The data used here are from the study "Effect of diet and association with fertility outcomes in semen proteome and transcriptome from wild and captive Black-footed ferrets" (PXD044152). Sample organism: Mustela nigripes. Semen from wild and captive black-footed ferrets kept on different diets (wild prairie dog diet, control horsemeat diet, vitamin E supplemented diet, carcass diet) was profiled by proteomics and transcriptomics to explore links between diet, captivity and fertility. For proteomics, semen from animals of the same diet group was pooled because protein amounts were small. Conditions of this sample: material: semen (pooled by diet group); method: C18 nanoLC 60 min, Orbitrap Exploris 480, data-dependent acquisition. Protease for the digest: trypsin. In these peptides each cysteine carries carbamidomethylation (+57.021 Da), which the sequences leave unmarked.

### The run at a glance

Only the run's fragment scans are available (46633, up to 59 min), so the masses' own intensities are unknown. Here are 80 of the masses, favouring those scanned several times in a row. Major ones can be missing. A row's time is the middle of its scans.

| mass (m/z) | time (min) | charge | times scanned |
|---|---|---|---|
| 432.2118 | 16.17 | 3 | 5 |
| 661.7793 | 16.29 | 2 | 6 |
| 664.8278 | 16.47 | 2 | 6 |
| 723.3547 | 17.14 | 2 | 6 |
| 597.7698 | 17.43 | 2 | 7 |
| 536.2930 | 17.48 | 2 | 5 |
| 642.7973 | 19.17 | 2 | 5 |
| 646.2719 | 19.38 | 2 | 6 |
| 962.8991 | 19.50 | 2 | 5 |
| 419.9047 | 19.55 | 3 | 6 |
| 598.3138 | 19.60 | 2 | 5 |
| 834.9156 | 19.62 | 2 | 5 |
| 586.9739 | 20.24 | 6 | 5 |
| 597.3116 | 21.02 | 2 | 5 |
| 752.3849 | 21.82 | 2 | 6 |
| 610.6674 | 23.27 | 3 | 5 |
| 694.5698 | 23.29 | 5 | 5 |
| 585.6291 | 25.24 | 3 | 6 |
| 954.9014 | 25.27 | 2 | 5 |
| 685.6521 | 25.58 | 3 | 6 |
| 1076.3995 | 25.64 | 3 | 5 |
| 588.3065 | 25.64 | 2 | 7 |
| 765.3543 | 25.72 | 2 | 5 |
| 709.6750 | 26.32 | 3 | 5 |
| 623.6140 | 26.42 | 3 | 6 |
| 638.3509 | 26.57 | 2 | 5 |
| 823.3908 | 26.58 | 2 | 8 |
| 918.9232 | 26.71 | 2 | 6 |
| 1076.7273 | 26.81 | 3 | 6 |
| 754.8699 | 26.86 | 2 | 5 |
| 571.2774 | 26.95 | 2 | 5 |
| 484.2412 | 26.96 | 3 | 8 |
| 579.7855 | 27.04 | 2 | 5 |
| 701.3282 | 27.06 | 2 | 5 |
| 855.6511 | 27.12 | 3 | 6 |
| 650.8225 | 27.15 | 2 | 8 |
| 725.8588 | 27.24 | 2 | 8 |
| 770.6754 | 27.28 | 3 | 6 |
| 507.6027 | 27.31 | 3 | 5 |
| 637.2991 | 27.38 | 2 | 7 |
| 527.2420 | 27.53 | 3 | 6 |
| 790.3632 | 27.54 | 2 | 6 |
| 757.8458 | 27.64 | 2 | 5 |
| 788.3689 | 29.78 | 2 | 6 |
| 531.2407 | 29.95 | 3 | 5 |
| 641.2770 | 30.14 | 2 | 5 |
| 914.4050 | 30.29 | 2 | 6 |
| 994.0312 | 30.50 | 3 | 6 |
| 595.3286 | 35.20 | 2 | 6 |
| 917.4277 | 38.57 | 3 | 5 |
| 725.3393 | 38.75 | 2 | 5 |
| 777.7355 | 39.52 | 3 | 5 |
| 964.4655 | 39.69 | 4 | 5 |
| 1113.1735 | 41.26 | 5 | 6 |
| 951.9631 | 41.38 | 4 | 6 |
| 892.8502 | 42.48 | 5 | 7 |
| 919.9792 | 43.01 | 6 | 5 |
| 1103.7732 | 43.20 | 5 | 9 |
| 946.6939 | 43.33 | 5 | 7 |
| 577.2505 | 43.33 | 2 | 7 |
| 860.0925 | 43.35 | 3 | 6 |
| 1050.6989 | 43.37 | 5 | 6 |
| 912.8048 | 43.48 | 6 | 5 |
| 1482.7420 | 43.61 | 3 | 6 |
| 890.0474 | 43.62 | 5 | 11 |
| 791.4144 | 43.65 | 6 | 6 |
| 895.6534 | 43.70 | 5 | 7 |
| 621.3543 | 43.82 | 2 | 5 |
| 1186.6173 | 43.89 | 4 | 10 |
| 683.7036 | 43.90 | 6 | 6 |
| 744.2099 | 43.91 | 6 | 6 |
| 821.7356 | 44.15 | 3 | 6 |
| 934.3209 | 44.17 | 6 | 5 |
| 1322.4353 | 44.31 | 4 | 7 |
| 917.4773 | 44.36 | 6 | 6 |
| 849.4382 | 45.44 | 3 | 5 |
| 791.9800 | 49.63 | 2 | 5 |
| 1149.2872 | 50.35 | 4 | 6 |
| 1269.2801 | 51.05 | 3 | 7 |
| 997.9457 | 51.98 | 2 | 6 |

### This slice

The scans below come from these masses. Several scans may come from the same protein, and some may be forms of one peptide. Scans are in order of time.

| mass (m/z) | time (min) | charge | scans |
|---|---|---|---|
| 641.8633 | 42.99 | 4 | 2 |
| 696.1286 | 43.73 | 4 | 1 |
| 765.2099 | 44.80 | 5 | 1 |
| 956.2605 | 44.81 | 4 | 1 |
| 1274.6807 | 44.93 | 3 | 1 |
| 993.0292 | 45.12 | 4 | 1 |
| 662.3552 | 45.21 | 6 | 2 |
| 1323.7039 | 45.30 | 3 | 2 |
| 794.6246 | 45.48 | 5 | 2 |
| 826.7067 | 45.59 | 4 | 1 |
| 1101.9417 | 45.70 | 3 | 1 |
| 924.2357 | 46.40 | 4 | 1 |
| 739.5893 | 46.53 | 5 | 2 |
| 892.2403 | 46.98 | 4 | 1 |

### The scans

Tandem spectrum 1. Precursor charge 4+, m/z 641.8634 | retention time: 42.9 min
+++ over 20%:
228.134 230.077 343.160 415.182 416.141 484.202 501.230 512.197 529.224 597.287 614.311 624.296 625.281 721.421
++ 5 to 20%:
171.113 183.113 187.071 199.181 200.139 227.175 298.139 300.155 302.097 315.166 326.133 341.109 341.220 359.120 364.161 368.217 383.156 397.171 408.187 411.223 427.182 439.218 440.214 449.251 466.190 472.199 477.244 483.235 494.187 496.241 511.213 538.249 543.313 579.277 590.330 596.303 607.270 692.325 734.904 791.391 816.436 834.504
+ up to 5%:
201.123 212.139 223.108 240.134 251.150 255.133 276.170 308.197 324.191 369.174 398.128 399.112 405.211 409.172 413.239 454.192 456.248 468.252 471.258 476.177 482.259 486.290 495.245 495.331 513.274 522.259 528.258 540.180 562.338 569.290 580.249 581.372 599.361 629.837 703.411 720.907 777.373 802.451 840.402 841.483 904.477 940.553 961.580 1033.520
Possible peptides:
1) FKESAEVIEKPPIYVLPEHILL, fairly high, 90%
From: WAP domain-containing protein (M3Z1Q0, Mustela putorius)
Peak identities:
| m/z | ion |
|---|---|
| 721.42 | y(6) |
| 734.90 | b(13)++ |
| 791.39 | b(7) |
| 816.44 | b(14)++ |
| 692.33 | b(6) |
| 834.50 | y(7) |
| 227.18 | y(2)-H2O |
| 904.48 | b(8) |
| 1033.52 | b(9) |
| 276.17 | b(2) |
| 703.41 | y(6)-H2O |
| 629.84 | b(11)++ |
| 405.21 | b(3) |
| 495.33 | y(4) |

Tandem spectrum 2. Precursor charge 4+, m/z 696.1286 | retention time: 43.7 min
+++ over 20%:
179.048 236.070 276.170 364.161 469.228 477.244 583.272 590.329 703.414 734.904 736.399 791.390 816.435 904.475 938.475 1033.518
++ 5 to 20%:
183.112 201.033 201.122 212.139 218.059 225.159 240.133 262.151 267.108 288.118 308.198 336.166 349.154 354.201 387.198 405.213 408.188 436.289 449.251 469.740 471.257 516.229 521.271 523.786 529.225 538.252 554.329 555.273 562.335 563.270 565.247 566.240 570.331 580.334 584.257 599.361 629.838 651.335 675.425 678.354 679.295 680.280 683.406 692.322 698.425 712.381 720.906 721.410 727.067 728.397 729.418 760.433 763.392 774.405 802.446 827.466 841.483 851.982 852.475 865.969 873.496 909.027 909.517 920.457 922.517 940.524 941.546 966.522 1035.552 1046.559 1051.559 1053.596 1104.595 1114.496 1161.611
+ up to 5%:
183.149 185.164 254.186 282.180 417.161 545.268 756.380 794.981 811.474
Relative to scan 1, this peptide measures about 217.06 Da heavier. Shared peaks include that scan's b(3), b(6), b(7), b(8), b(9), b(11)++, b(13)++ and b(14)++. Shifted by that mass: scan 1's y(4) to 712.38 (y(6) here), y(6) to 938.48 (y(8) here), y(7) to 1051.56 (y(9) here).
Possible peptides:
1) FKESAEVIEKPPIYVLPEHILLGC, high, 99%
From: WAP domain-containing protein (M3Z1Q0, Mustela putorius)
Peak identities:
| m/z | ion |
|---|---|
| 179.05 | y(1) |
| 236.07 | y(2) |
| 938.48 | y(8) |
| 703.41 | int. PEHILL |
| 590.33 | int. PEHIL |
| 791.39 | b(7) |
| 816.44 | b(14)++ |
| 734.90 | b(13)++ |
| 477.24 | int. LPEH |
| 364.16 | int. PEH |
| 276.17 | b(2) |
| 1033.52 | b(9) |
| 736.40 | b(19)+++ |
| 904.48 | b(8) |
| 692.32 | b(6) |
| 865.97 | b(15)++ |
| 1035.55 | b(18)++ |
| 922.52 | b(16)++ |
| 1161.61 | b(10) |
| 405.21 | b(3) |
| 349.15 | y(3) |
| 1051.56 | y(9) |
| 629.84 | b(11)++ |
| 308.20 | int. PPI |
| 712.38 | y(6) |
| 570.33 | int. PPIYV |
| 471.26 | int. PPIY |
| 387.20 | b(3)-H2O |
| 469.74 | y(8)++ |
| 218.06 | y(2)-H2O |
| 288.12 | int. ESA |
| 920.46 | y(8)-H2O |
| 436.29 | int. KPPI |
| 267.11 | int. EH |
| 763.39 | a(7) |
| 545.27 | b(5)-H2O |
| 417.16 | int. ESAE |

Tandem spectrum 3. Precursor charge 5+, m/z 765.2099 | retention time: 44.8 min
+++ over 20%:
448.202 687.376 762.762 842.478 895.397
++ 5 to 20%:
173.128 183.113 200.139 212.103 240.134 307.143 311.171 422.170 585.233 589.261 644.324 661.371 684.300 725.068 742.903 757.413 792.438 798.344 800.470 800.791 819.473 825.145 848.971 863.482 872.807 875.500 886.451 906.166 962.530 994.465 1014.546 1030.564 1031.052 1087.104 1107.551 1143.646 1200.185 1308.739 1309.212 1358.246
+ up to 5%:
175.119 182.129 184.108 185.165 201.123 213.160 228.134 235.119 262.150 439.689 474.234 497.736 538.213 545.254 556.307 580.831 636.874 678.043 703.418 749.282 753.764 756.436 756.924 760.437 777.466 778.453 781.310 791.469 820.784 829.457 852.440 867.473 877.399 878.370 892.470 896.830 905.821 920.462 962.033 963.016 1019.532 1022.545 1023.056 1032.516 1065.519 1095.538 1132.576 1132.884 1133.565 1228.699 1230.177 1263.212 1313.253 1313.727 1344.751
Possible peptides:
1) KESAEVIEKPPIYVLPEHILLGCVIVPNVYDCK, high, 99%
From: WAP domain-containing protein (M3Z1Q0, Mustela putorius)
Peak identities:
| m/z | ion |
|---|---|
| 895.40 | y(7) |
| 448.20 | y(7)++ |
| 687.38 | b(18)+++ |
| 762.76 | b(20)+++ |
| 307.14 | y(2) |
| 725.07 | b(19)+++ |
| 994.47 | y(8) |
| 585.23 | y(4) |
| 212.10 | int. PN |
| 872.81 | b(23)+++ |
| 1014.55 | b(9) |
| 798.34 | y(6) |
| 589.26 | int. PNVYD |
| 792.44 | b(14)++ |
| 311.17 | int. VPN |
| 684.30 | y(5) |
| 757.41 | b(7) |
| 422.17 | y(3) |
| 886.45 | b(8) |
| 742.90 | b(13)++ |
| 644.32 | b(6) |
| 661.37 | b(12)++ |
| 1087.10 | b(19)++ |
| 1030.56 | b(18)++ |
| 1358.25 | b(24)++ |
| 240.13 | b(2)-H2O |
| 962.53 | b(17)++ 13C |
| 1200.19 | b(21)++ |
| 1107.55 | y(9) |
| 1143.65 | b(20)++ |
| 878.37 | y(7)-NH3 |
| 962.03 | b(17)++ |
| 497.74 | y(8)++ |
| 185.17 | int. VI-CO |
| 439.69 | y(7)-NH3++ |
| 1228.70 | b(22)++ |
| 703.42 | int. PEHILL |
| 556.31 | b(10)++ |
| 545.25 | b(5) |
| 213.16 | int. VI |
| 781.31 | y(6)-NH3 |
| 1022.55 | y(26)+++ |
| 474.23 | int. PNVY |
| 184.11 | int. PN-CO |

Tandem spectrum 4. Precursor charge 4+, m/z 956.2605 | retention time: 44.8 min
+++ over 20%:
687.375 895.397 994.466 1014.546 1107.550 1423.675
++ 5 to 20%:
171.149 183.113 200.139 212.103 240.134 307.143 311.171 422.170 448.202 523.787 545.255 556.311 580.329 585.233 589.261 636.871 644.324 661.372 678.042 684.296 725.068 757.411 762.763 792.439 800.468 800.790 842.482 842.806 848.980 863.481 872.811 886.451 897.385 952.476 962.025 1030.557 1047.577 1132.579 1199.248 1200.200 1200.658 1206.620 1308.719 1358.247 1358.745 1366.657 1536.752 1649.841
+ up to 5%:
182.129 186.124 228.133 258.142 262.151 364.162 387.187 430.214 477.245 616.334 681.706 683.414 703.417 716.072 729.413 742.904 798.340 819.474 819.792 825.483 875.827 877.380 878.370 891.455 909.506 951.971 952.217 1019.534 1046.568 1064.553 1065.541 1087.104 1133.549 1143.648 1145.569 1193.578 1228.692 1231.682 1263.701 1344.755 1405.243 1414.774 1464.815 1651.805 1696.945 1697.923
Same neutral mass as scan 3, at another charge and at about the same time. Shared peaks include scan 3's y(3), y(4), y(5), y(6), y(7), y(7)++, y(8) and y(9).
Possible peptides:
1) KESAEVIEKPPIYVLPEHILLGCVIVPNVYDCK, high, 99%
From: WAP domain-containing protein (M3Z1Q0, Mustela putorius)
Peak identities:
| m/z | ion |
|---|---|
| 895.40 | y(7) |
| 687.38 | b(18)+++ |
| 994.47 | y(8) |
| 1107.55 | y(9) |
| 1014.55 | b(9) |
| 1423.68 | y(12) |
| 307.14 | y(2) |
| 962.03 | b(17)++ |
| 725.07 | b(19)+++ |
| 886.45 | b(8) |
| 757.41 | b(7) |
| 240.13 | b(2)-H2O |
| 585.23 | y(4) |
| 644.32 | b(6) |
| 589.26 | int. PNVYD |
| 848.98 | b(15)++ |
| 762.76 | b(20)+++ |
| 1358.75 | b(24)++ 13C |
| 1536.75 | y(13) |
| 1030.56 | b(18)++ |
| 448.20 | y(7)++ |
| 212.10 | int. PN |
| 311.17 | int. VPN |
| 422.17 | y(3) |
| 1649.84 | y(14) |
| 1206.62 | y(10) |
| 792.44 | b(14)++ |
| 1366.66 | y(11) |
| 684.30 | y(5) |
| 1308.72 | b(23)++ |
| 545.26 | b(5) |
| 1358.25 | b(24)++ |
| 800.47 | b(21)+++ |
| 556.31 | b(10)++ |
| 872.81 | b(23)+++ |
| 661.37 | b(12)++ |
| 258.14 | b(2) |
| 1414.77 | b(25)++ |
| 878.37 | y(7)-NH3 |
| 1087.10 | b(19)++ |
| 819.47 | b(22)+++ |
| 683.41 | int. PPIYVL |
| 1143.65 | b(20)++ |
| 798.34 | y(6) |
| 387.19 | int. SAEV |
| 364.16 | int. PEH |
| 1696.95 | b(15) |
| 729.41 | a(7) |
| 703.42 | int. PEHILL |
| 742.90 | b(13)++ |
| 877.38 | y(7)-H2O |
| 430.21 | int. LGCV |
| 477.25 | int. LPEH |
| 616.33 | a(6) |
| 1228.69 | b(22)++ |

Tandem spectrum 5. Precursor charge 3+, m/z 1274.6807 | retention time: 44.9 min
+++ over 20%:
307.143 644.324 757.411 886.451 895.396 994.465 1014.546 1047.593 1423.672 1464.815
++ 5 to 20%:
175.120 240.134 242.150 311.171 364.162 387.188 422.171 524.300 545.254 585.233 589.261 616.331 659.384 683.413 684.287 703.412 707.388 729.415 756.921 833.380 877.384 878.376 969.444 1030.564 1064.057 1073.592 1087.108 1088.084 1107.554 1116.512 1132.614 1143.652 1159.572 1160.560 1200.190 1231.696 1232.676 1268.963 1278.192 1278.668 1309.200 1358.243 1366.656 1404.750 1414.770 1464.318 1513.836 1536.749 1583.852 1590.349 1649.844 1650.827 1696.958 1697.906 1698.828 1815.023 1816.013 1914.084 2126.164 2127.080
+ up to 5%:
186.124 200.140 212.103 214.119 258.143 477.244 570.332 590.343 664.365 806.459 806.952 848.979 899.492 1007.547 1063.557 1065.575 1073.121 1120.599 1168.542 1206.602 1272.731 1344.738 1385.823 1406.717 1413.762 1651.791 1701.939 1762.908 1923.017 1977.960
The same neutral mass as scan 3, at another charge and at about the same time. Shared peaks include that scan's b(21)++, b(24)++, y(2), y(3), y(4), y(7), y(8) and y(9).
Possible peptides:
1) KESAEVIEKPPIYVLPEHILLGCVIVPNVYDCK, high, 99%
From: WAP domain-containing protein (M3Z1Q0, Mustela putorius)
Peak identities:
| m/z | ion |
|---|---|
| 895.40 | y(7) |
| 1014.55 | b(9) |
| 757.41 | b(7) |
| 1423.67 | y(12) |
| 307.14 | y(2) |
| 644.32 | b(6) |
| 886.45 | b(8) |
| 1464.82 | b(26)++ 13C |
| 994.47 | y(8) |
| 585.23 | y(4) |
| 1696.96 | b(15) |
| 1649.84 | y(14) |
| 1404.75 | y(24)++ |
| 1030.56 | b(18)++ |
| 1143.65 | b(20)++ |
| 1087.11 | b(19)++ |
| 1536.75 | y(13) |
| 1107.55 | y(9) |
| 422.17 | y(3) |
| 1064.06 | y(18)++ 13C |
| 1464.32 | b(26)++ |
| 1414.77 | b(25)++ |
| 683.41 | int. PPIYVL |
| 545.25 | b(5) |
| 589.26 | int. PNVYD |
| 1200.19 | b(21)++ |
| 616.33 | a(6) |
| 878.38 | y(7)-NH3 |
| 311.17 | int. VPN |
| 1366.66 | y(11) |
| 240.13 | b(2)-H2O |
| 364.16 | int. PEH |
| 387.19 | int. SAEV |
| 729.42 | a(7) |
| 1358.24 | b(24)++ |
| 703.41 | int. PEHILL |
| 1583.85 | b(14) |
| 877.38 | y(7)-H2O |
| 186.12 | int. NV-CO |
| 477.24 | int. LPEH |
| 212.10 | int. PN |
| 570.33 | int. PPIYV |
| 1206.60 | y(10) |
| 848.98 | b(15)++ |
| 214.12 | int. NV |
| 1063.56 | y(18)++ |
| 1762.91 | y(15) |
| 258.14 | b(2) |
| 1923.02 | b(17) |

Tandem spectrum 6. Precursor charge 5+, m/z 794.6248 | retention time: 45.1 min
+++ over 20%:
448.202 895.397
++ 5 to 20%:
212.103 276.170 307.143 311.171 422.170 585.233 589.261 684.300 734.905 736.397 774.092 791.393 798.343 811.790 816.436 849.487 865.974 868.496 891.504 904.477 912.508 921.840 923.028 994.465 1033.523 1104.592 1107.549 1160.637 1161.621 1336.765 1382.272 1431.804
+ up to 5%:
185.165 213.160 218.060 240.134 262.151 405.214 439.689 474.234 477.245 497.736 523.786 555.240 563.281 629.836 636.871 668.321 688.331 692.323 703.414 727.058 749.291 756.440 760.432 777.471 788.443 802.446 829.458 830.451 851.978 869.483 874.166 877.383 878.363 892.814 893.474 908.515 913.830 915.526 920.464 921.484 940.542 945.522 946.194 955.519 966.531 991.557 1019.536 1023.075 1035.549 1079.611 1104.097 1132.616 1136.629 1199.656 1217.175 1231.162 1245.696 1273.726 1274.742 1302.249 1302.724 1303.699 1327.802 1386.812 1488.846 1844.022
Relative to scan 5, the neutral mass is about 147.07 Da heavier. The peaks in common include that scan's y(2), y(3), y(4), y(7), y(8) and y(9). Shifted by that mass: that scan's b(2) to 405.21 (b(3) here), b(5) to 692.32 (b(6) here), b(6) to 791.39 (b(7) here), b(7) to 904.48 (b(8) here), b(8) to 1033.52 (b(9) here).
Possible peptides:
1) FKESAEVIEKPPIYVLPEHILLGCVIVPNVYDCK, high, 99%
From: WAP domain-containing protein (M3Z1Q0, Mustela putorius)
Peak identities:
| m/z | ion |
|---|---|
| 895.40 | y(7) |
| 448.20 | y(7)++ |
| 307.14 | y(2) |
| 994.47 | y(8) |
| 212.10 | int. PN |
| 811.79 | b(21)+++ |
| 585.23 | y(4) |
| 1161.62 | b(10) |
| 736.40 | b(19)+++ |
| 774.09 | b(20)+++ |
| 589.26 | int. PNVYD |
| 798.34 | y(6) |
| 865.97 | b(15)++ |
| 311.17 | int. VPN |
| 791.39 | b(7) |
| 276.17 | b(2) |
| 921.84 | b(24)+++ |
| 684.30 | y(5) |
| 1033.52 | b(9) |
| 816.44 | b(14)++ |
| 849.49 | b(22)+++ |
| 422.17 | y(3) |
| 868.50 | b(23)+++ |
| 1104.59 | b(19)++ 13C |
| 734.91 | b(13)++ |
| 904.48 | b(8) |
| 1160.64 | b(20)++ |
| 1107.55 | y(9) |
| 1217.18 | b(21)++ |
| 497.74 | y(8)++ |
| 1104.10 | b(19)++ |
| 692.32 | b(6) |
| 405.21 | b(3) |
| 185.17 | int. VI-CO |
| 1273.73 | b(22)++ |
| 1035.55 | b(18)++ |
| 703.41 | int. PEHILL |
| 439.69 | y(7)-NH3++ |
| 878.36 | y(7)-NH3 |
| 563.28 | b(5) |
| 474.23 | b(4)-H2O |
| 877.38 | y(7)-H2O |
| 213.16 | int. VI |
| 1844.02 | b(16) |
| 477.25 | int. LPEH |
| 749.29 | int. PNVYDC |
| 629.84 | b(11)++ |
| 218.06 | int. GC |

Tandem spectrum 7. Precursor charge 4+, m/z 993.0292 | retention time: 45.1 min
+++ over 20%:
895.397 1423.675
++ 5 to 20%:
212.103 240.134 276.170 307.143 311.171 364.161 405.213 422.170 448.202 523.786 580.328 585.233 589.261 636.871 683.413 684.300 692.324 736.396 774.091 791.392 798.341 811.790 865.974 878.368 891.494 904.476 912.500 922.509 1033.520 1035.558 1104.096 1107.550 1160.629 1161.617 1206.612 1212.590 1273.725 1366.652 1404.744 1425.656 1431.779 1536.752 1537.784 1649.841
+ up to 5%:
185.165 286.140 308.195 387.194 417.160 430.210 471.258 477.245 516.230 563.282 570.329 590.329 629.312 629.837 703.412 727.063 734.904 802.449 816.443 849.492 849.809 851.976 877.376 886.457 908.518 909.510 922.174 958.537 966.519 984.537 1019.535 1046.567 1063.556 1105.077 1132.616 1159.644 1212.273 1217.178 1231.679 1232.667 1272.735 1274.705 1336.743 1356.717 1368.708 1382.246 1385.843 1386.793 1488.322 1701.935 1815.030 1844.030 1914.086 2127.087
The same neutral mass as scan 6, in a different charge state and at about the same time. Recurring here: that scan's y(2), y(3), y(4), y(5), y(6), y(7), y(7)++ and y(9).
Possible peptides:
1) FKESAEVIEKPPIYVLPEHILLGCVIVPNVYDCK, high, 99%
From: WAP domain-containing protein (M3Z1Q0, Mustela putorius)
Peak identities:
| m/z | ion |
|---|---|
| 895.40 | y(7) |
| 1423.68 | y(12) |
| 1107.55 | y(9) |
| 1161.62 | b(10) |
| 736.40 | b(19)+++ |
| 307.14 | y(2) |
| 276.17 | b(2) |
| 791.39 | b(7) |
| 585.23 | y(4) |
| 1033.52 | b(9) |
| 904.48 | b(8) |
| 922.51 | b(16)++ |
| 589.26 | int. PNVYD |
| 405.21 | b(3) |
| 1035.56 | b(18)++ |
| 1536.75 | y(13) |
| 774.09 | b(20)+++ |
| 422.17 | y(3) |
| 448.20 | y(7)++ |
| 311.17 | int. VPN |
| 1649.84 | y(14) |
| 692.32 | b(6) |
| 1206.61 | y(10) |
| 212.10 | int. PN |
| 1366.65 | y(11) |
| 1431.78 | b(25)++ |
| 1404.74 | y(24)++ |
| 811.79 | b(21)+++ |
| 865.97 | b(15)++ |
| 1104.10 | b(19)++ |
| 1273.73 | b(22)++ |
| 684.30 | y(5) |
| 798.34 | y(6) |
| 683.41 | int. PPIYVL |
| 364.16 | int. PEH |
| 1160.63 | b(20)++ |
| 878.37 | y(7)-NH3 |
| 1382.25 | b(24)++ |
| 387.19 | b(7)-H2O++ |
| 563.28 | b(5) |
| 703.41 | int. PEHILL |
| 1217.18 | b(21)++ |
| 477.25 | int. LPEH |
| 886.46 | b(8)-H2O |
| 590.33 | int. PEHIL |
| 816.44 | b(14)++ |
| 1488.32 | b(26)++ |
| 1844.03 | b(16) |
| 430.21 | int. LGCV |
| 629.84 | b(11)++ |
| 570.33 | int. PPIYV |
| 734.90 | b(13)++ |
| 471.26 | int. PPIY |
| 417.16 | int. ESAE |
| 308.20 | int. PPI |

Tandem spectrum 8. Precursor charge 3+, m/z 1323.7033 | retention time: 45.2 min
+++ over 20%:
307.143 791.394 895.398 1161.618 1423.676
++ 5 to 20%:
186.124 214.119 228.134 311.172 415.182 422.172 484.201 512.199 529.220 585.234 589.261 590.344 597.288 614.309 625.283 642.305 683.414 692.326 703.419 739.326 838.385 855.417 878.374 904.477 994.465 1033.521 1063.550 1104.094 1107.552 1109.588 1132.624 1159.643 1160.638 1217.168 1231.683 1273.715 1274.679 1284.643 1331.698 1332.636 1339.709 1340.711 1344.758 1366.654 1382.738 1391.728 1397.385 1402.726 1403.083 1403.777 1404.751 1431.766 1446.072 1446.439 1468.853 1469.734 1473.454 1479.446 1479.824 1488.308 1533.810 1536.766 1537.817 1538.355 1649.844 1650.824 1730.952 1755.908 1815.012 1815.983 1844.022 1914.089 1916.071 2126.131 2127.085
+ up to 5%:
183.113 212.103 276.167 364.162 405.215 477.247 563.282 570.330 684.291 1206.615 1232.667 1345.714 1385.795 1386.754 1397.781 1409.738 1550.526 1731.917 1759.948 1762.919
Same neutral mass as scan 7, at another charge and at about the same time. The peaks in common include scan 7's y(7), y(9), y(10), y(11), y(12), y(13), y(14) and y(24)++.
Possible peptides:
1) FKESAEVIEKPPIYVLPEHILLGCVIVPNVYDCK, high, 99%
From: WAP domain-containing protein (M3Z1Q0, Mustela putorius)
Peak identities:
| m/z | ion |
|---|---|
| 895.40 | y(7) |
| 1161.62 | b(10) |
| 1423.68 | y(12) |
| 307.14 | y(2) |
| 791.39 | b(7) |
| 994.47 | y(8) |
| 904.48 | b(8) |
| 1404.75 | y(24)++ |
| 1033.52 | b(9) |
| 585.23 | y(4) |
| 1160.64 | b(20)++ |
| 1844.02 | b(16) |
| 1649.84 | y(14) |
| 1536.77 | y(13) |
| 1273.72 | b(22)++ |
| 1217.17 | b(21)++ |
| 692.33 | b(6) |
| 1107.55 | y(9) |
| 1104.09 | b(19)++ |
| 589.26 | int. PNVYD |
| 422.17 | y(3) |
| 683.41 | int. PPIYVL |
| 1488.31 | b(26)++ |
| 1479.82 | b(26)-NH3++ |
| 1274.68 | y(33)+++ |
| 1366.65 | y(11) |
| 1431.77 | b(25)++ |
| 186.12 | int. NV-CO |
| 878.37 | y(7)-NH3 |
| 311.17 | int. VPN |
| 214.12 | int. NV |
| 1063.55 | y(18)++ |
| 703.42 | int. PEHILL |
| 1730.95 | b(15) |
| 1206.62 | y(10) |
| 364.16 | int. PEH |
| 212.10 | int. PN |
| 1762.92 | y(15) |
| 276.17 | b(2) |
| 570.33 | int. PPIYV |
| 477.25 | int. LPEH |
| 563.28 | b(5) |
| 405.22 | b(3) |

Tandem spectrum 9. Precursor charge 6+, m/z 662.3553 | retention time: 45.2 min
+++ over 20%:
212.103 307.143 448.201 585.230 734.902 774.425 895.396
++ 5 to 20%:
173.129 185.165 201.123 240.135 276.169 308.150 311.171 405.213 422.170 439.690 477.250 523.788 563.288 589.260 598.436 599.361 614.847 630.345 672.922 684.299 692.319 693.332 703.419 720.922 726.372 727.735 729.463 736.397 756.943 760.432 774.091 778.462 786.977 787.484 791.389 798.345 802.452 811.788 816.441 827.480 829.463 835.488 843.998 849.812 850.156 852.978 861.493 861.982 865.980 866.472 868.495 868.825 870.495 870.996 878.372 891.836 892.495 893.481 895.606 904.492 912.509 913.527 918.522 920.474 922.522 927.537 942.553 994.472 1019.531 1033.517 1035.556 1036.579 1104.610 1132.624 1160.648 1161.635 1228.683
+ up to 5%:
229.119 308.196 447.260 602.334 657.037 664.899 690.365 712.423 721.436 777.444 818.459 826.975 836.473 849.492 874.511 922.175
The same neutral mass as scan 8, at another charge and at about the same time. Shared peaks include that scan's b(9), b(10), b(20)++, y(2), y(3), y(4), y(7) and y(8).
Possible peptides:
1) FKESAEVIEKPPIYVLPEHILLGCVIVPNVYDCK, high, 99%
From: WAP domain-containing protein (M3Z1Q0, Mustela putorius)
Peak identities:
| m/z | ion |
|---|---|
| 895.40 | y(7) |
| 448.20 | y(7)++ |
| 307.14 | y(2) |
| 212.10 | int. PN |
| 774.43 | b(20)+++ 13C |
| 585.23 | y(4) |
| 734.90 | b(13)++ |
| 816.44 | b(14)++ |
| 736.40 | b(19)+++ |
| 791.39 | b(7) |
| 692.32 | b(6) |
| 798.35 | y(6) |
| 1033.52 | b(9) |
| 811.79 | b(21)+++ |
| 684.30 | y(5) |
| 422.17 | y(3) |
| 865.98 | b(15)++ |
| 311.17 | int. VPN |
| 589.26 | int. PNVYD |
| 276.17 | b(2) |
| 774.09 | b(20)+++ |
| 994.47 | y(8) |
| 868.83 | b(23)+++ 13C |
| 1161.64 | b(10) |
| 904.49 | b(8) |
| 922.52 | b(16)++ |
| 913.53 | b(16)-H2O++ |
| 405.21 | b(3) |
| 563.29 | b(5) |
| 878.37 | y(7)-NH3 |
| 868.50 | b(23)+++ |
| 1035.56 | b(18)++ |
| 439.69 | y(7)-NH3++ |
| 1160.65 | b(20)++ |
| 201.12 | int. EV-CO |
| 849.49 | b(22)+++ |
| 308.20 | int. PPI |
| 229.12 | int. EV |

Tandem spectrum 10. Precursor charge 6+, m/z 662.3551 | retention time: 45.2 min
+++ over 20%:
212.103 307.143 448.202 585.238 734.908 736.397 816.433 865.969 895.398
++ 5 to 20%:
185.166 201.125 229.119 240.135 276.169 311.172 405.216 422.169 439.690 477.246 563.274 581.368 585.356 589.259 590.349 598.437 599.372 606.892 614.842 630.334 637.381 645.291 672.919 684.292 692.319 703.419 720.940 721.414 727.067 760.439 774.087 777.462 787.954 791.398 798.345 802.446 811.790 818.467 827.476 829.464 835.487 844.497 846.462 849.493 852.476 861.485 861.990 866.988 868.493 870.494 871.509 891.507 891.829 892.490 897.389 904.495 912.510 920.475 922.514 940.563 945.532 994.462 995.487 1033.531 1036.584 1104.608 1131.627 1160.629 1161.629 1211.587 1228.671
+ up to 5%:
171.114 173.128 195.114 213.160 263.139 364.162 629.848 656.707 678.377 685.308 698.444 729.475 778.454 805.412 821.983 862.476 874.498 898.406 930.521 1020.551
The same neutral mass as scan 6, in a different charge state and at about the same time. Shared peaks include scan 6's y(2), y(3), y(4), y(5), y(6), y(7), y(7)++ and y(8).
Possible peptides:
1) FKESAEVIEKPPIYVLPEHILLGCVIVPNVYDCK, high, 99%
From: WAP domain-containing protein (M3Z1Q0, Mustela putorius)
Peak identities:
| m/z | ion |
|---|---|
| 895.40 | y(7) |
| 448.20 | y(7)++ |
| 307.14 | y(2) |
| 212.10 | int. PN |
| 736.40 | b(19)+++ |
| 585.24 | y(4) |
| 816.43 | b(14)++ |
| 734.91 | b(13)++ |
| 865.97 | b(15)++ |
| 994.46 | y(8) |
| 791.40 | b(7) |
| 798.35 | y(6) |
| 692.32 | b(6) |
| 684.29 | y(5) |
| 774.09 | b(20)+++ |
| 589.26 | int. PNVYD |
| 811.79 | b(21)+++ |
| 422.17 | y(3) |
| 311.17 | int. VPN |
| 276.17 | b(2) |
| 1033.53 | b(9) |
| 1161.63 | b(10) |
| 849.49 | b(22)+++ |
| 922.51 | b(16)++ |
| 405.22 | b(3) |
| 439.69 | y(7)-NH3++ |
| 904.50 | b(8) |
| 477.25 | int. LPEH |
| 1160.63 | b(20)++ |
| 868.49 | b(23)+++ |
| 563.27 | b(5) |
| 185.17 | int. VI-CO |
| 201.13 | int. EV-CO |
| 229.12 | int. EV |
| 364.16 | int. PEH |
| 263.14 | int. YV |
| 213.16 | int. VI |
| 678.38 | b(12)++ |
| 195.11 | int. PP |
| 171.11 | int. LG |
| 629.85 | b(11)++ |

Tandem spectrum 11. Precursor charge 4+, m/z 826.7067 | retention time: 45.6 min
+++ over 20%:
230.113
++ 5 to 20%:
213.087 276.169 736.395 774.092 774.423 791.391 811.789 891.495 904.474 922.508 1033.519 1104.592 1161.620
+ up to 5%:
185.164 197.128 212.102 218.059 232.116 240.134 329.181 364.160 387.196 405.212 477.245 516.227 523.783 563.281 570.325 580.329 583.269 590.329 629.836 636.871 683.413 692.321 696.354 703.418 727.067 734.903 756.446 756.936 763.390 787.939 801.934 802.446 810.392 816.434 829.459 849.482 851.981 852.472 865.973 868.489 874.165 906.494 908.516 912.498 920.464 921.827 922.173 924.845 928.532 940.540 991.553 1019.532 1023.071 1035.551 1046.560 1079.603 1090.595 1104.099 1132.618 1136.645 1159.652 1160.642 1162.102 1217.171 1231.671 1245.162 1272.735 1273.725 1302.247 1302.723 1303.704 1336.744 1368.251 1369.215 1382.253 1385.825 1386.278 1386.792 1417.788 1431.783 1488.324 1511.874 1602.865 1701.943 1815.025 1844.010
Against scan 2, this peptide measures about 522.31 Da heavier. Shared peaks include scan 2's b(10), b(11)++, b(13)++, b(14)++, b(15)++, b(16)++, b(18)++ and b(19)+++.
Possible peptides:
1) FKESAEVIEKPPIYVLPEHILLGCVIVPN, high, 99%
From: WAP domain-containing protein (M3Z1Q0, Mustela putorius)
Peak identities:
| m/z | ion |
|---|---|
| 230.11 | y(2) |
| 1161.62 | b(10) |
| 213.09 | y(2)-NH3 |
| 774.42 | b(20)+++ 13C |
| 736.40 | b(19)+++ |
| 791.39 | b(7) |
| 922.51 | b(16)++ |
| 1033.52 | b(9) |
| 811.79 | b(21)+++ |
| 1104.59 | b(19)++ 13C |
| 276.17 | b(2) |
| 904.47 | b(8) |
| 774.09 | b(20)+++ |
| 329.18 | y(3) |
| 1431.78 | b(25)++ |
| 1160.64 | b(20)++ |
| 1273.73 | b(22)++ |
| 1382.25 | b(24)++ |
| 692.32 | b(6) |
| 1104.10 | b(19)++ |
| 865.97 | b(15)++ |
| 1217.17 | b(21)++ |
| 868.49 | b(23)+++ |
| 405.21 | b(3) |
| 849.48 | b(22)+++ |
| 1035.55 | b(18)++ |
| 703.42 | int. PEHILL |
| 921.83 | b(24)+++ |
| 1844.01 | b(16) |
| 734.90 | b(13)++ |
| 1302.25 | b(23)++ |
| 563.28 | b(5) |
| 816.43 | b(14)++ |
| 590.33 | int. PEHIL |
| 477.25 | int. LPEH |
| 683.41 | int. PPIYVL |
| 387.20 | b(3)-H2O |
| 197.13 | int. VP |
| 570.33 | int. PPIYV |
| 364.16 | int. PEH |
| 1488.32 | b(26)++ |
| 212.10 | y(2)-H2O |
| 218.06 | int. GC |
| 629.84 | b(11)++ |

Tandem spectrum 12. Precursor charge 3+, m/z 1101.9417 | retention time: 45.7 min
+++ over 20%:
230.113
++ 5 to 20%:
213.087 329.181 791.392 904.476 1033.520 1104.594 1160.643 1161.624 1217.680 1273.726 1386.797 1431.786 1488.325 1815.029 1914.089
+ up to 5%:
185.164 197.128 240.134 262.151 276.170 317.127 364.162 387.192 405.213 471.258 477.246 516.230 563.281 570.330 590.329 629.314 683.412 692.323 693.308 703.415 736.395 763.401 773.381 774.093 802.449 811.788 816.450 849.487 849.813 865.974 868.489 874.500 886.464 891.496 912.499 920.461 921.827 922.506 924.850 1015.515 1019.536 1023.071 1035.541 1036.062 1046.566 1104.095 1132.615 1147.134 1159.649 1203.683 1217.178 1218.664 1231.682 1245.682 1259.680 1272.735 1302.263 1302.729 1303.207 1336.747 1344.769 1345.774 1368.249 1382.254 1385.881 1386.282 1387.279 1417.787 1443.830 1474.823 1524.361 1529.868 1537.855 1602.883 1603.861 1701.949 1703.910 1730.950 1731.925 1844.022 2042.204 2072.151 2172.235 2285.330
The same neutral mass as scan 11, in a different charge state and at about the same time. Recurring here: that scan's b(20)++, b(21)++, b(22)++, b(24)++, b(25)++, b(26)++, y(2) and y(3).
Possible peptides:
1) FKESAEVIEKPPIYVLPEHILLGCVIVPN, high, 99%
From: WAP domain-containing protein (M3Z1Q0, Mustela putorius)
Peak identities:
| m/z | ion |
|---|---|
| 230.11 | y(2) |
| 1161.62 | b(10) |
| 791.39 | b(7) |
| 213.09 | y(2)-NH3 |
| 1033.52 | b(9) |
| 904.48 | b(8) |
| 329.18 | y(3) |
| 1217.68 | y(11)-NH3 |
| 1431.79 | b(25)++ |
| 1488.33 | b(26)++ |
| 1273.73 | b(22)++ |
| 1160.64 | b(20)++ |
| 1104.59 | b(19)++ 13C |
| 1382.25 | b(24)++ |
| 922.51 | b(16)++ |
| 692.32 | b(6) |
| 1537.86 | b(27)++ |
| 1844.02 | b(16) |
| 1217.18 | b(21)++ |
| 276.17 | b(2) |
| 1104.10 | b(19)++ |
| 703.42 | int. PEHILL |
| 683.41 | int. PPIYVL |
| 1035.54 | b(18)++ |
| 405.21 | b(3) |
| 590.33 | int. PEHIL |
| 1730.95 | b(15) |
| 563.28 | b(5) |
| 763.40 | a(7) |
| 570.33 | int. PPIYV |
| 865.97 | b(15)++ |
| 197.13 | int. VP |
| 477.25 | int. LPEH |
| 886.46 | b(8)-H2O |
| 387.19 | b(7)-H2O++ |
| 364.16 | int. PEH |
| 816.45 | b(14)++ |
| 317.13 | int. GCV |
| 471.26 | int. PPIY |
| 1015.52 | b(9)-H2O |
| 773.38 | b(7)-H2O |

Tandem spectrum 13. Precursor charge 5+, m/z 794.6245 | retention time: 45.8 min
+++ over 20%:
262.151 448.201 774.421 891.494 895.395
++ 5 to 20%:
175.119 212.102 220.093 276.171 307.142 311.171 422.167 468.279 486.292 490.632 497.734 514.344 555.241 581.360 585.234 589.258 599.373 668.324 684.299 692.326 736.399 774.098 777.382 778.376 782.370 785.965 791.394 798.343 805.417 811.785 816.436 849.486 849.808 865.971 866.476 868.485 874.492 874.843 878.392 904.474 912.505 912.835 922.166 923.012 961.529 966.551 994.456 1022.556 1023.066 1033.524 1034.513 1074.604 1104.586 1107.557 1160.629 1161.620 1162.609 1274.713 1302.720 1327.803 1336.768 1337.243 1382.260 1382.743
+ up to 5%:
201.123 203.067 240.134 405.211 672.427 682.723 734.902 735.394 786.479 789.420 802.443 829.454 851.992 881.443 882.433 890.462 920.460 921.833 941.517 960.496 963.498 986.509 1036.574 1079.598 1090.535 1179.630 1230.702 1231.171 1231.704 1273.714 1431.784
Same neutral mass as scan 10, in a different charge state. Shared peaks include scan 10's y(2), y(3), y(4), y(5), y(6), y(7), y(7)++ and y(8).
Possible peptides:
1) FKESAEVIEKPPIYVLPEHILLGCVIVPNVYDCK, high, 99%
From: WAP domain-containing protein (M3Z1Q0, Mustela putorius)
Peak identities:
| m/z | ion |
|---|---|
| 895.40 | y(7) |
| 448.20 | y(7)++ |
| 994.46 | y(8) |
| 307.14 | y(2) |
| 811.79 | b(21)+++ |
| 585.23 | y(4) |
| 736.40 | b(19)+++ |
| 774.10 | b(20)+++ |
| 212.10 | int. PN |
| 1161.62 | b(10) |
| 798.34 | y(6) |
| 866.48 | b(15)++ 13C |
| 868.49 | b(23)+++ |
| 589.26 | int. PNVYD |
| 311.17 | int. VPN |
| 791.39 | b(7) |
| 684.30 | y(5) |
| 816.44 | b(14)++ |
| 849.49 | b(22)+++ |
| 865.97 | b(15)++ |
| 276.17 | b(2) |
| 1033.52 | b(9) |
| 422.17 | y(3) |
| 1160.63 | b(20)++ |
| 904.47 | b(8) |
| 692.33 | b(6) |
| 1382.26 | b(24)++ |
| 497.73 | y(8)++ |
| 468.28 | int. IEKP |
| 1107.56 | y(9) |
| 1022.56 | y(26)+++ |
| 734.90 | b(13)++ |
| 1273.71 | b(22)++ |
| 921.83 | b(24)+++ |
| 1090.54 | y(9)-NH3 |
| 405.21 | b(3) |
| 1431.78 | b(25)++ |

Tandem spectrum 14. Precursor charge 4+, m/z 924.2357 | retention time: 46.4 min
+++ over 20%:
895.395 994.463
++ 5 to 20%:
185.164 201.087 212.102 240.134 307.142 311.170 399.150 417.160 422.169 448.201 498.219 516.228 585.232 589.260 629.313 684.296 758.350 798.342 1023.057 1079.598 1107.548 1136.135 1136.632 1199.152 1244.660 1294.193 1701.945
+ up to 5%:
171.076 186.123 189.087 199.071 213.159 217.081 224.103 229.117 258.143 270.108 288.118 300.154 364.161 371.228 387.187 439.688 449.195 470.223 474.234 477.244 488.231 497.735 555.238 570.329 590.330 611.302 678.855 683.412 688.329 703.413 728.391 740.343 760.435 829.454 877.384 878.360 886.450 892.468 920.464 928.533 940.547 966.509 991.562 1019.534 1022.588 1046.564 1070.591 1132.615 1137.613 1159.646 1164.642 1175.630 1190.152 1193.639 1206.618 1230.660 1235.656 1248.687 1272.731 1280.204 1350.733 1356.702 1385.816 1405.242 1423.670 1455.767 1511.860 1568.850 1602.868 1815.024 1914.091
Against scan 4, this peptide measures about 128.10 Da lighter. Recurring here: that scan's y(5), y(6), y(7), y(7)++, y(8), y(9), y(10) and y(12). Moved by the same mass: scan 4's b(5) to 417.16 (b(4) here), b(6) to 516.23 (b(5) here), b(7) to 629.31 (b(6) here), b(8) to 758.35 (b(7) here), b(9) to 886.45 (b(8) here).
Possible peptides:
1) ESAEVIEKPPIYVLPEHILLGCVIVPNVYDCK, high, 99%
From: WAP domain-containing protein (M3Z1Q0, Mustela putorius)
Peak identities:
| m/z | ion |
|---|---|
| 895.40 | y(7) |
| 994.46 | y(8) |
| 307.14 | y(2) |
| 448.20 | y(7)++ |
| 585.23 | y(4) |
| 212.10 | int. PN |
| 1107.55 | y(9) |
| 516.23 | b(5) |
| 589.26 | int. PNVYD |
| 1244.66 | b(22)++ |
| 311.17 | int. VPN |
| 498.22 | b(5)-H2O |
| 1294.19 | b(23)++ |
| 417.16 | b(4) |
| 798.34 | y(6) |
| 1136.63 | b(20)++ 13C |
| 422.17 | y(3) |
| 1079.60 | b(19)++ |
| 399.15 | b(4)-H2O |
| 684.30 | y(5) |
| 629.31 | b(6) |
| 1023.06 | b(18)++ |
| 201.09 | int. AE |
| 185.16 | int. VI-CO |
| 240.13 | int. EK-H2O |
| 758.35 | b(7) |
| 1136.14 | b(20)++ |
| 966.51 | b(17)++ |
| 703.41 | int. PEHILL |
| 270.11 | b(3)-H2O |
| 611.30 | b(6)-H2O |
| 288.12 | b(3) |
| 1568.85 | b(14) |
| 199.07 | b(2)-H2O |
| 1423.67 | y(12) |
| 1164.64 | b(21)++ |
| 213.16 | int. VI |
| 886.45 | b(8) |
| 683.41 | int. PPIYVL |
| 1350.73 | b(24)++ |
| 300.15 | int. AEV |
| 1193.64 | b(11) |
| 590.33 | int. PEHIL |
| 488.23 | a(5) |
| 497.74 | y(8)++ |
| 728.39 | b(13)++ |
| 477.24 | int. LPEH |
| 1356.70 | b(12) |
| 740.34 | b(7)-H2O |
| 217.08 | b(2) |
| 877.38 | y(7)-H2O |
| 1455.77 | b(13) |
| 189.09 | a(2) |
| 364.16 | int. PEH |
| 1206.62 | y(10) |
| 387.19 | int. SAEV |
| 474.23 | int. PNVY |
| 1235.66 | b(22)-H2O++ |
| 371.23 | int. IEK |
| 1175.63 | b(11)-H2O |
| 1070.59 | b(19)-H2O++ |
| 570.33 | int. PPIYV |
| 439.69 | y(7)-NH3++ |
| 229.12 | int. EV |
| 678.86 | b(12)++ |
| 258.14 | int. EK |

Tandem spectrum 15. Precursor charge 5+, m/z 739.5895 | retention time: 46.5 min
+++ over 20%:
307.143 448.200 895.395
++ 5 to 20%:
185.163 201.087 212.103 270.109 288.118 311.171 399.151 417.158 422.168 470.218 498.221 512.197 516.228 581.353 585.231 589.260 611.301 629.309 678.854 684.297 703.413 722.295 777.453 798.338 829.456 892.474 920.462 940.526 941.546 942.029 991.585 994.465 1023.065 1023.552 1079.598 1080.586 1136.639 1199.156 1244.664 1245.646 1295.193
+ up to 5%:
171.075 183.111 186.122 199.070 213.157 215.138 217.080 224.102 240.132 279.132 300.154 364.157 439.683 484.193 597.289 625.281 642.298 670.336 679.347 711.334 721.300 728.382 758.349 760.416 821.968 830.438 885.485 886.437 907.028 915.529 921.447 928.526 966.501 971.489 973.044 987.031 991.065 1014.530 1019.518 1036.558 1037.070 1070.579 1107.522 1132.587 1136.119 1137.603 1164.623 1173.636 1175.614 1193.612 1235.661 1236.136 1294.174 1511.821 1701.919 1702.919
Same neutral mass as scan 14, in a different charge state and at about the same time. The peaks in common include scan 14's y(2), y(3), y(4), y(5), y(6), y(7), y(7)++ and y(8).
Possible peptides:
1) ESAEVIEKPPIYVLPEHILLGCVIVPNVYDCK, high, 99%
From: WAP domain-containing protein (M3Z1Q0, Mustela putorius)
Peak identities:
| m/z | ion |
|---|---|
| 895.40 | y(7) |
| 448.20 | y(7)++ |
| 307.14 | y(2) |
| 498.22 | b(5)-H2O |
| 585.23 | y(4) |
| 212.10 | int. PN |
| 994.47 | y(8) |
| 399.15 | b(4)-H2O |
| 798.34 | y(6) |
| 589.26 | int. PNVYD |
| 1244.66 | b(22)++ |
| 684.30 | y(5) |
| 516.23 | b(5) |
| 417.16 | b(4) |
| 422.17 | y(3) |
| 311.17 | int. VPN |
| 201.09 | int. AE |
| 611.30 | b(6)-H2O |
| 1079.60 | b(19)++ |
| 678.85 | b(12)++ |
| 270.11 | b(3)-H2O |
| 629.31 | b(6) |
| 703.41 | int. PEHILL |
| 288.12 | b(3) |
| 185.16 | int. VI-CO |
| 966.50 | b(17)++ |
| 758.35 | b(7) |
| 1136.12 | b(20)++ |
| 213.16 | int. VI |
| 199.07 | b(2)-H2O |
| 1193.61 | b(11) |
| 439.68 | y(7)-NH3++ |
| 1236.14 | b(22)-NH3++ |
| 728.38 | b(13)++ |
| 1164.62 | b(21)++ |
| 886.44 | b(8) |
| 1107.52 | y(9) |
| 217.08 | b(2) |
| 1294.17 | b(23)++ |
| 1235.66 | b(22)-H2O++ |
| 364.16 | int. PEH |
| 1070.58 | b(19)-H2O++ |
| 1014.53 | b(18)-NH3++ |
| 300.15 | int. AEV |
| 1175.61 | b(11)-H2O |
| 670.34 | b(12)-NH3++ |

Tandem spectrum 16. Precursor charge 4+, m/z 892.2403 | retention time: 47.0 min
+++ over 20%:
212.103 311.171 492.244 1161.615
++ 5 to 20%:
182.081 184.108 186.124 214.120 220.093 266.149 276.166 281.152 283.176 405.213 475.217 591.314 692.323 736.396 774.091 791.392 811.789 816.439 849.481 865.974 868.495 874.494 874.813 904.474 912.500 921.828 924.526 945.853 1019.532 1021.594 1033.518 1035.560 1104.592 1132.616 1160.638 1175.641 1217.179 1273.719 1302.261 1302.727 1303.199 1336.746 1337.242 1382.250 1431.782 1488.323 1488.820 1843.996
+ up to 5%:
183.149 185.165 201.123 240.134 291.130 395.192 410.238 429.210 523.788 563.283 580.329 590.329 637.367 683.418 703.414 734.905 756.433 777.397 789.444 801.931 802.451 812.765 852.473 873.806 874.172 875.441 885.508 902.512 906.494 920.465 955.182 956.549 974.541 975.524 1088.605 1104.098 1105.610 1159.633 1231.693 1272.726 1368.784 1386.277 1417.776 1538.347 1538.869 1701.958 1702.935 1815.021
Relative to scan 12, the neutral mass is about 262.13 Da heavier. Recurring here: scan 12's b(18)++, b(19)++, b(20)++, b(21)++, b(22)++, b(24)++, b(25)++ and b(26)++. Moved by the same mass: that scan's y(3) to 591.31 (y(5) here).
Possible peptides:
1) FKESAEVIEKPPIYVLPEHILLGCVIVPNVY, high, 99%
From: WAP domain-containing protein (M3Z1Q0, Mustela putorius)
Peak identities:
| m/z | ion |
|---|---|
| 212.10 | int. PN |
| 492.24 | b(4) |
| 311.17 | int. VPN |
| 1161.62 | b(10) |
| 1431.78 | b(25)++ |
| 736.40 | b(19)+++ |
| 811.79 | b(21)+++ |
| 1382.25 | b(24)++ |
| 791.39 | b(7) |
| 184.11 | int. PN-CO |
| 904.47 | b(8) |
| 1033.52 | b(9) |
| 1488.82 | b(26)++ 13C |
| 774.09 | b(20)+++ |
| 475.22 | b(4)-NH3 |
| 276.17 | b(2) |
| 186.12 | int. NV-CO |
| 921.83 | b(24)+++ |
| 1160.64 | b(20)++ |
| 849.48 | b(22)+++ |
| 868.50 | b(23)+++ |
| 1273.72 | b(22)++ |
| 182.08 | y(1) |
| 1217.18 | b(21)++ |
| 1104.59 | b(19)++ 13C |
| 692.32 | b(6) |
| 214.12 | int. NV |
| 405.21 | b(3) |
| 865.97 | b(15)++ |
| 591.31 | y(5) |
| 281.15 | y(2) |
| 1488.32 | b(26)++ |
| 816.44 | b(14)++ |
| 1035.56 | b(18)++ |
| 563.28 | b(5) |
| 734.91 | b(13)++ |
| 1104.10 | b(19)++ |
| 410.24 | int. VPNV |
| 703.41 | int. PEHILL |
| 590.33 | int. PEHIL |
| 395.19 | y(3) |

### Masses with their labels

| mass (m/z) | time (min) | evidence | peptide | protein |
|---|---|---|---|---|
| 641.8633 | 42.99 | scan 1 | FKESAEVIEKPPIYVLPEHILL | WAP domain-containing protein (M3Z1Q0) |
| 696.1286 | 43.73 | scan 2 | FKESAEVIEKPPIYVLPEHILLGC | WAP domain-containing protein (M3Z1Q0) |
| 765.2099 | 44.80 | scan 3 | KESAEVIEKPPIYVLPEHILLGCVIVPNVYDCK | WAP domain-containing protein (M3Z1Q0) |
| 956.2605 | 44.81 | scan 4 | KESAEVIEKPPIYVLPEHILLGCVIVPNVYDCK | WAP domain-containing protein (M3Z1Q0) |
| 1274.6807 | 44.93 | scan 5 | KESAEVIEKPPIYVLPEHILLGCVIVPNVYDCK | WAP domain-containing protein (M3Z1Q0) |
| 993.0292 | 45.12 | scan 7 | FKESAEVIEKPPIYVLPEHILLGCVIVPNVYDCK | WAP domain-containing protein (M3Z1Q0) |
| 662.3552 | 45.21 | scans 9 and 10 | FKESAEVIEKPPIYVLPEHILLGCVIVPNVYDCK | WAP domain-containing protein (M3Z1Q0) |
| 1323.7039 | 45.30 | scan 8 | FKESAEVIEKPPIYVLPEHILLGCVIVPNVYDCK | WAP domain-containing protein (M3Z1Q0) |
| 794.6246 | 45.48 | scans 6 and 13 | FKESAEVIEKPPIYVLPEHILLGCVIVPNVYDCK | WAP domain-containing protein (M3Z1Q0) |
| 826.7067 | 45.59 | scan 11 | FKESAEVIEKPPIYVLPEHILLGCVIVPN | WAP domain-containing protein (M3Z1Q0) |
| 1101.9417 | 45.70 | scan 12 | FKESAEVIEKPPIYVLPEHILLGCVIVPN | WAP domain-containing protein (M3Z1Q0) |
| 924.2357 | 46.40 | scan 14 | ESAEVIEKPPIYVLPEHILLGCVIVPNVYDCK | WAP domain-containing protein (M3Z1Q0) |
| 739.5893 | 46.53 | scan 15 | ESAEVIEKPPIYVLPEHILLGCVIVPNVYDCK | WAP domain-containing protein (M3Z1Q0) |
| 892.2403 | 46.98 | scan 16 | FKESAEVIEKPPIYVLPEHILLGCVIVPNVY | WAP domain-containing protein (M3Z1Q0) |

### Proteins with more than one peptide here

- Scans 1, 2, 3, 4, 5, 6, 7, 8, 9, 10, 11, 12, 13, 14, 15 and 16: 7 peptides of WAP domain-containing protein (M3Z1Q0, Mustela putorius). These scans cover residues 7-40 of its 107 residues.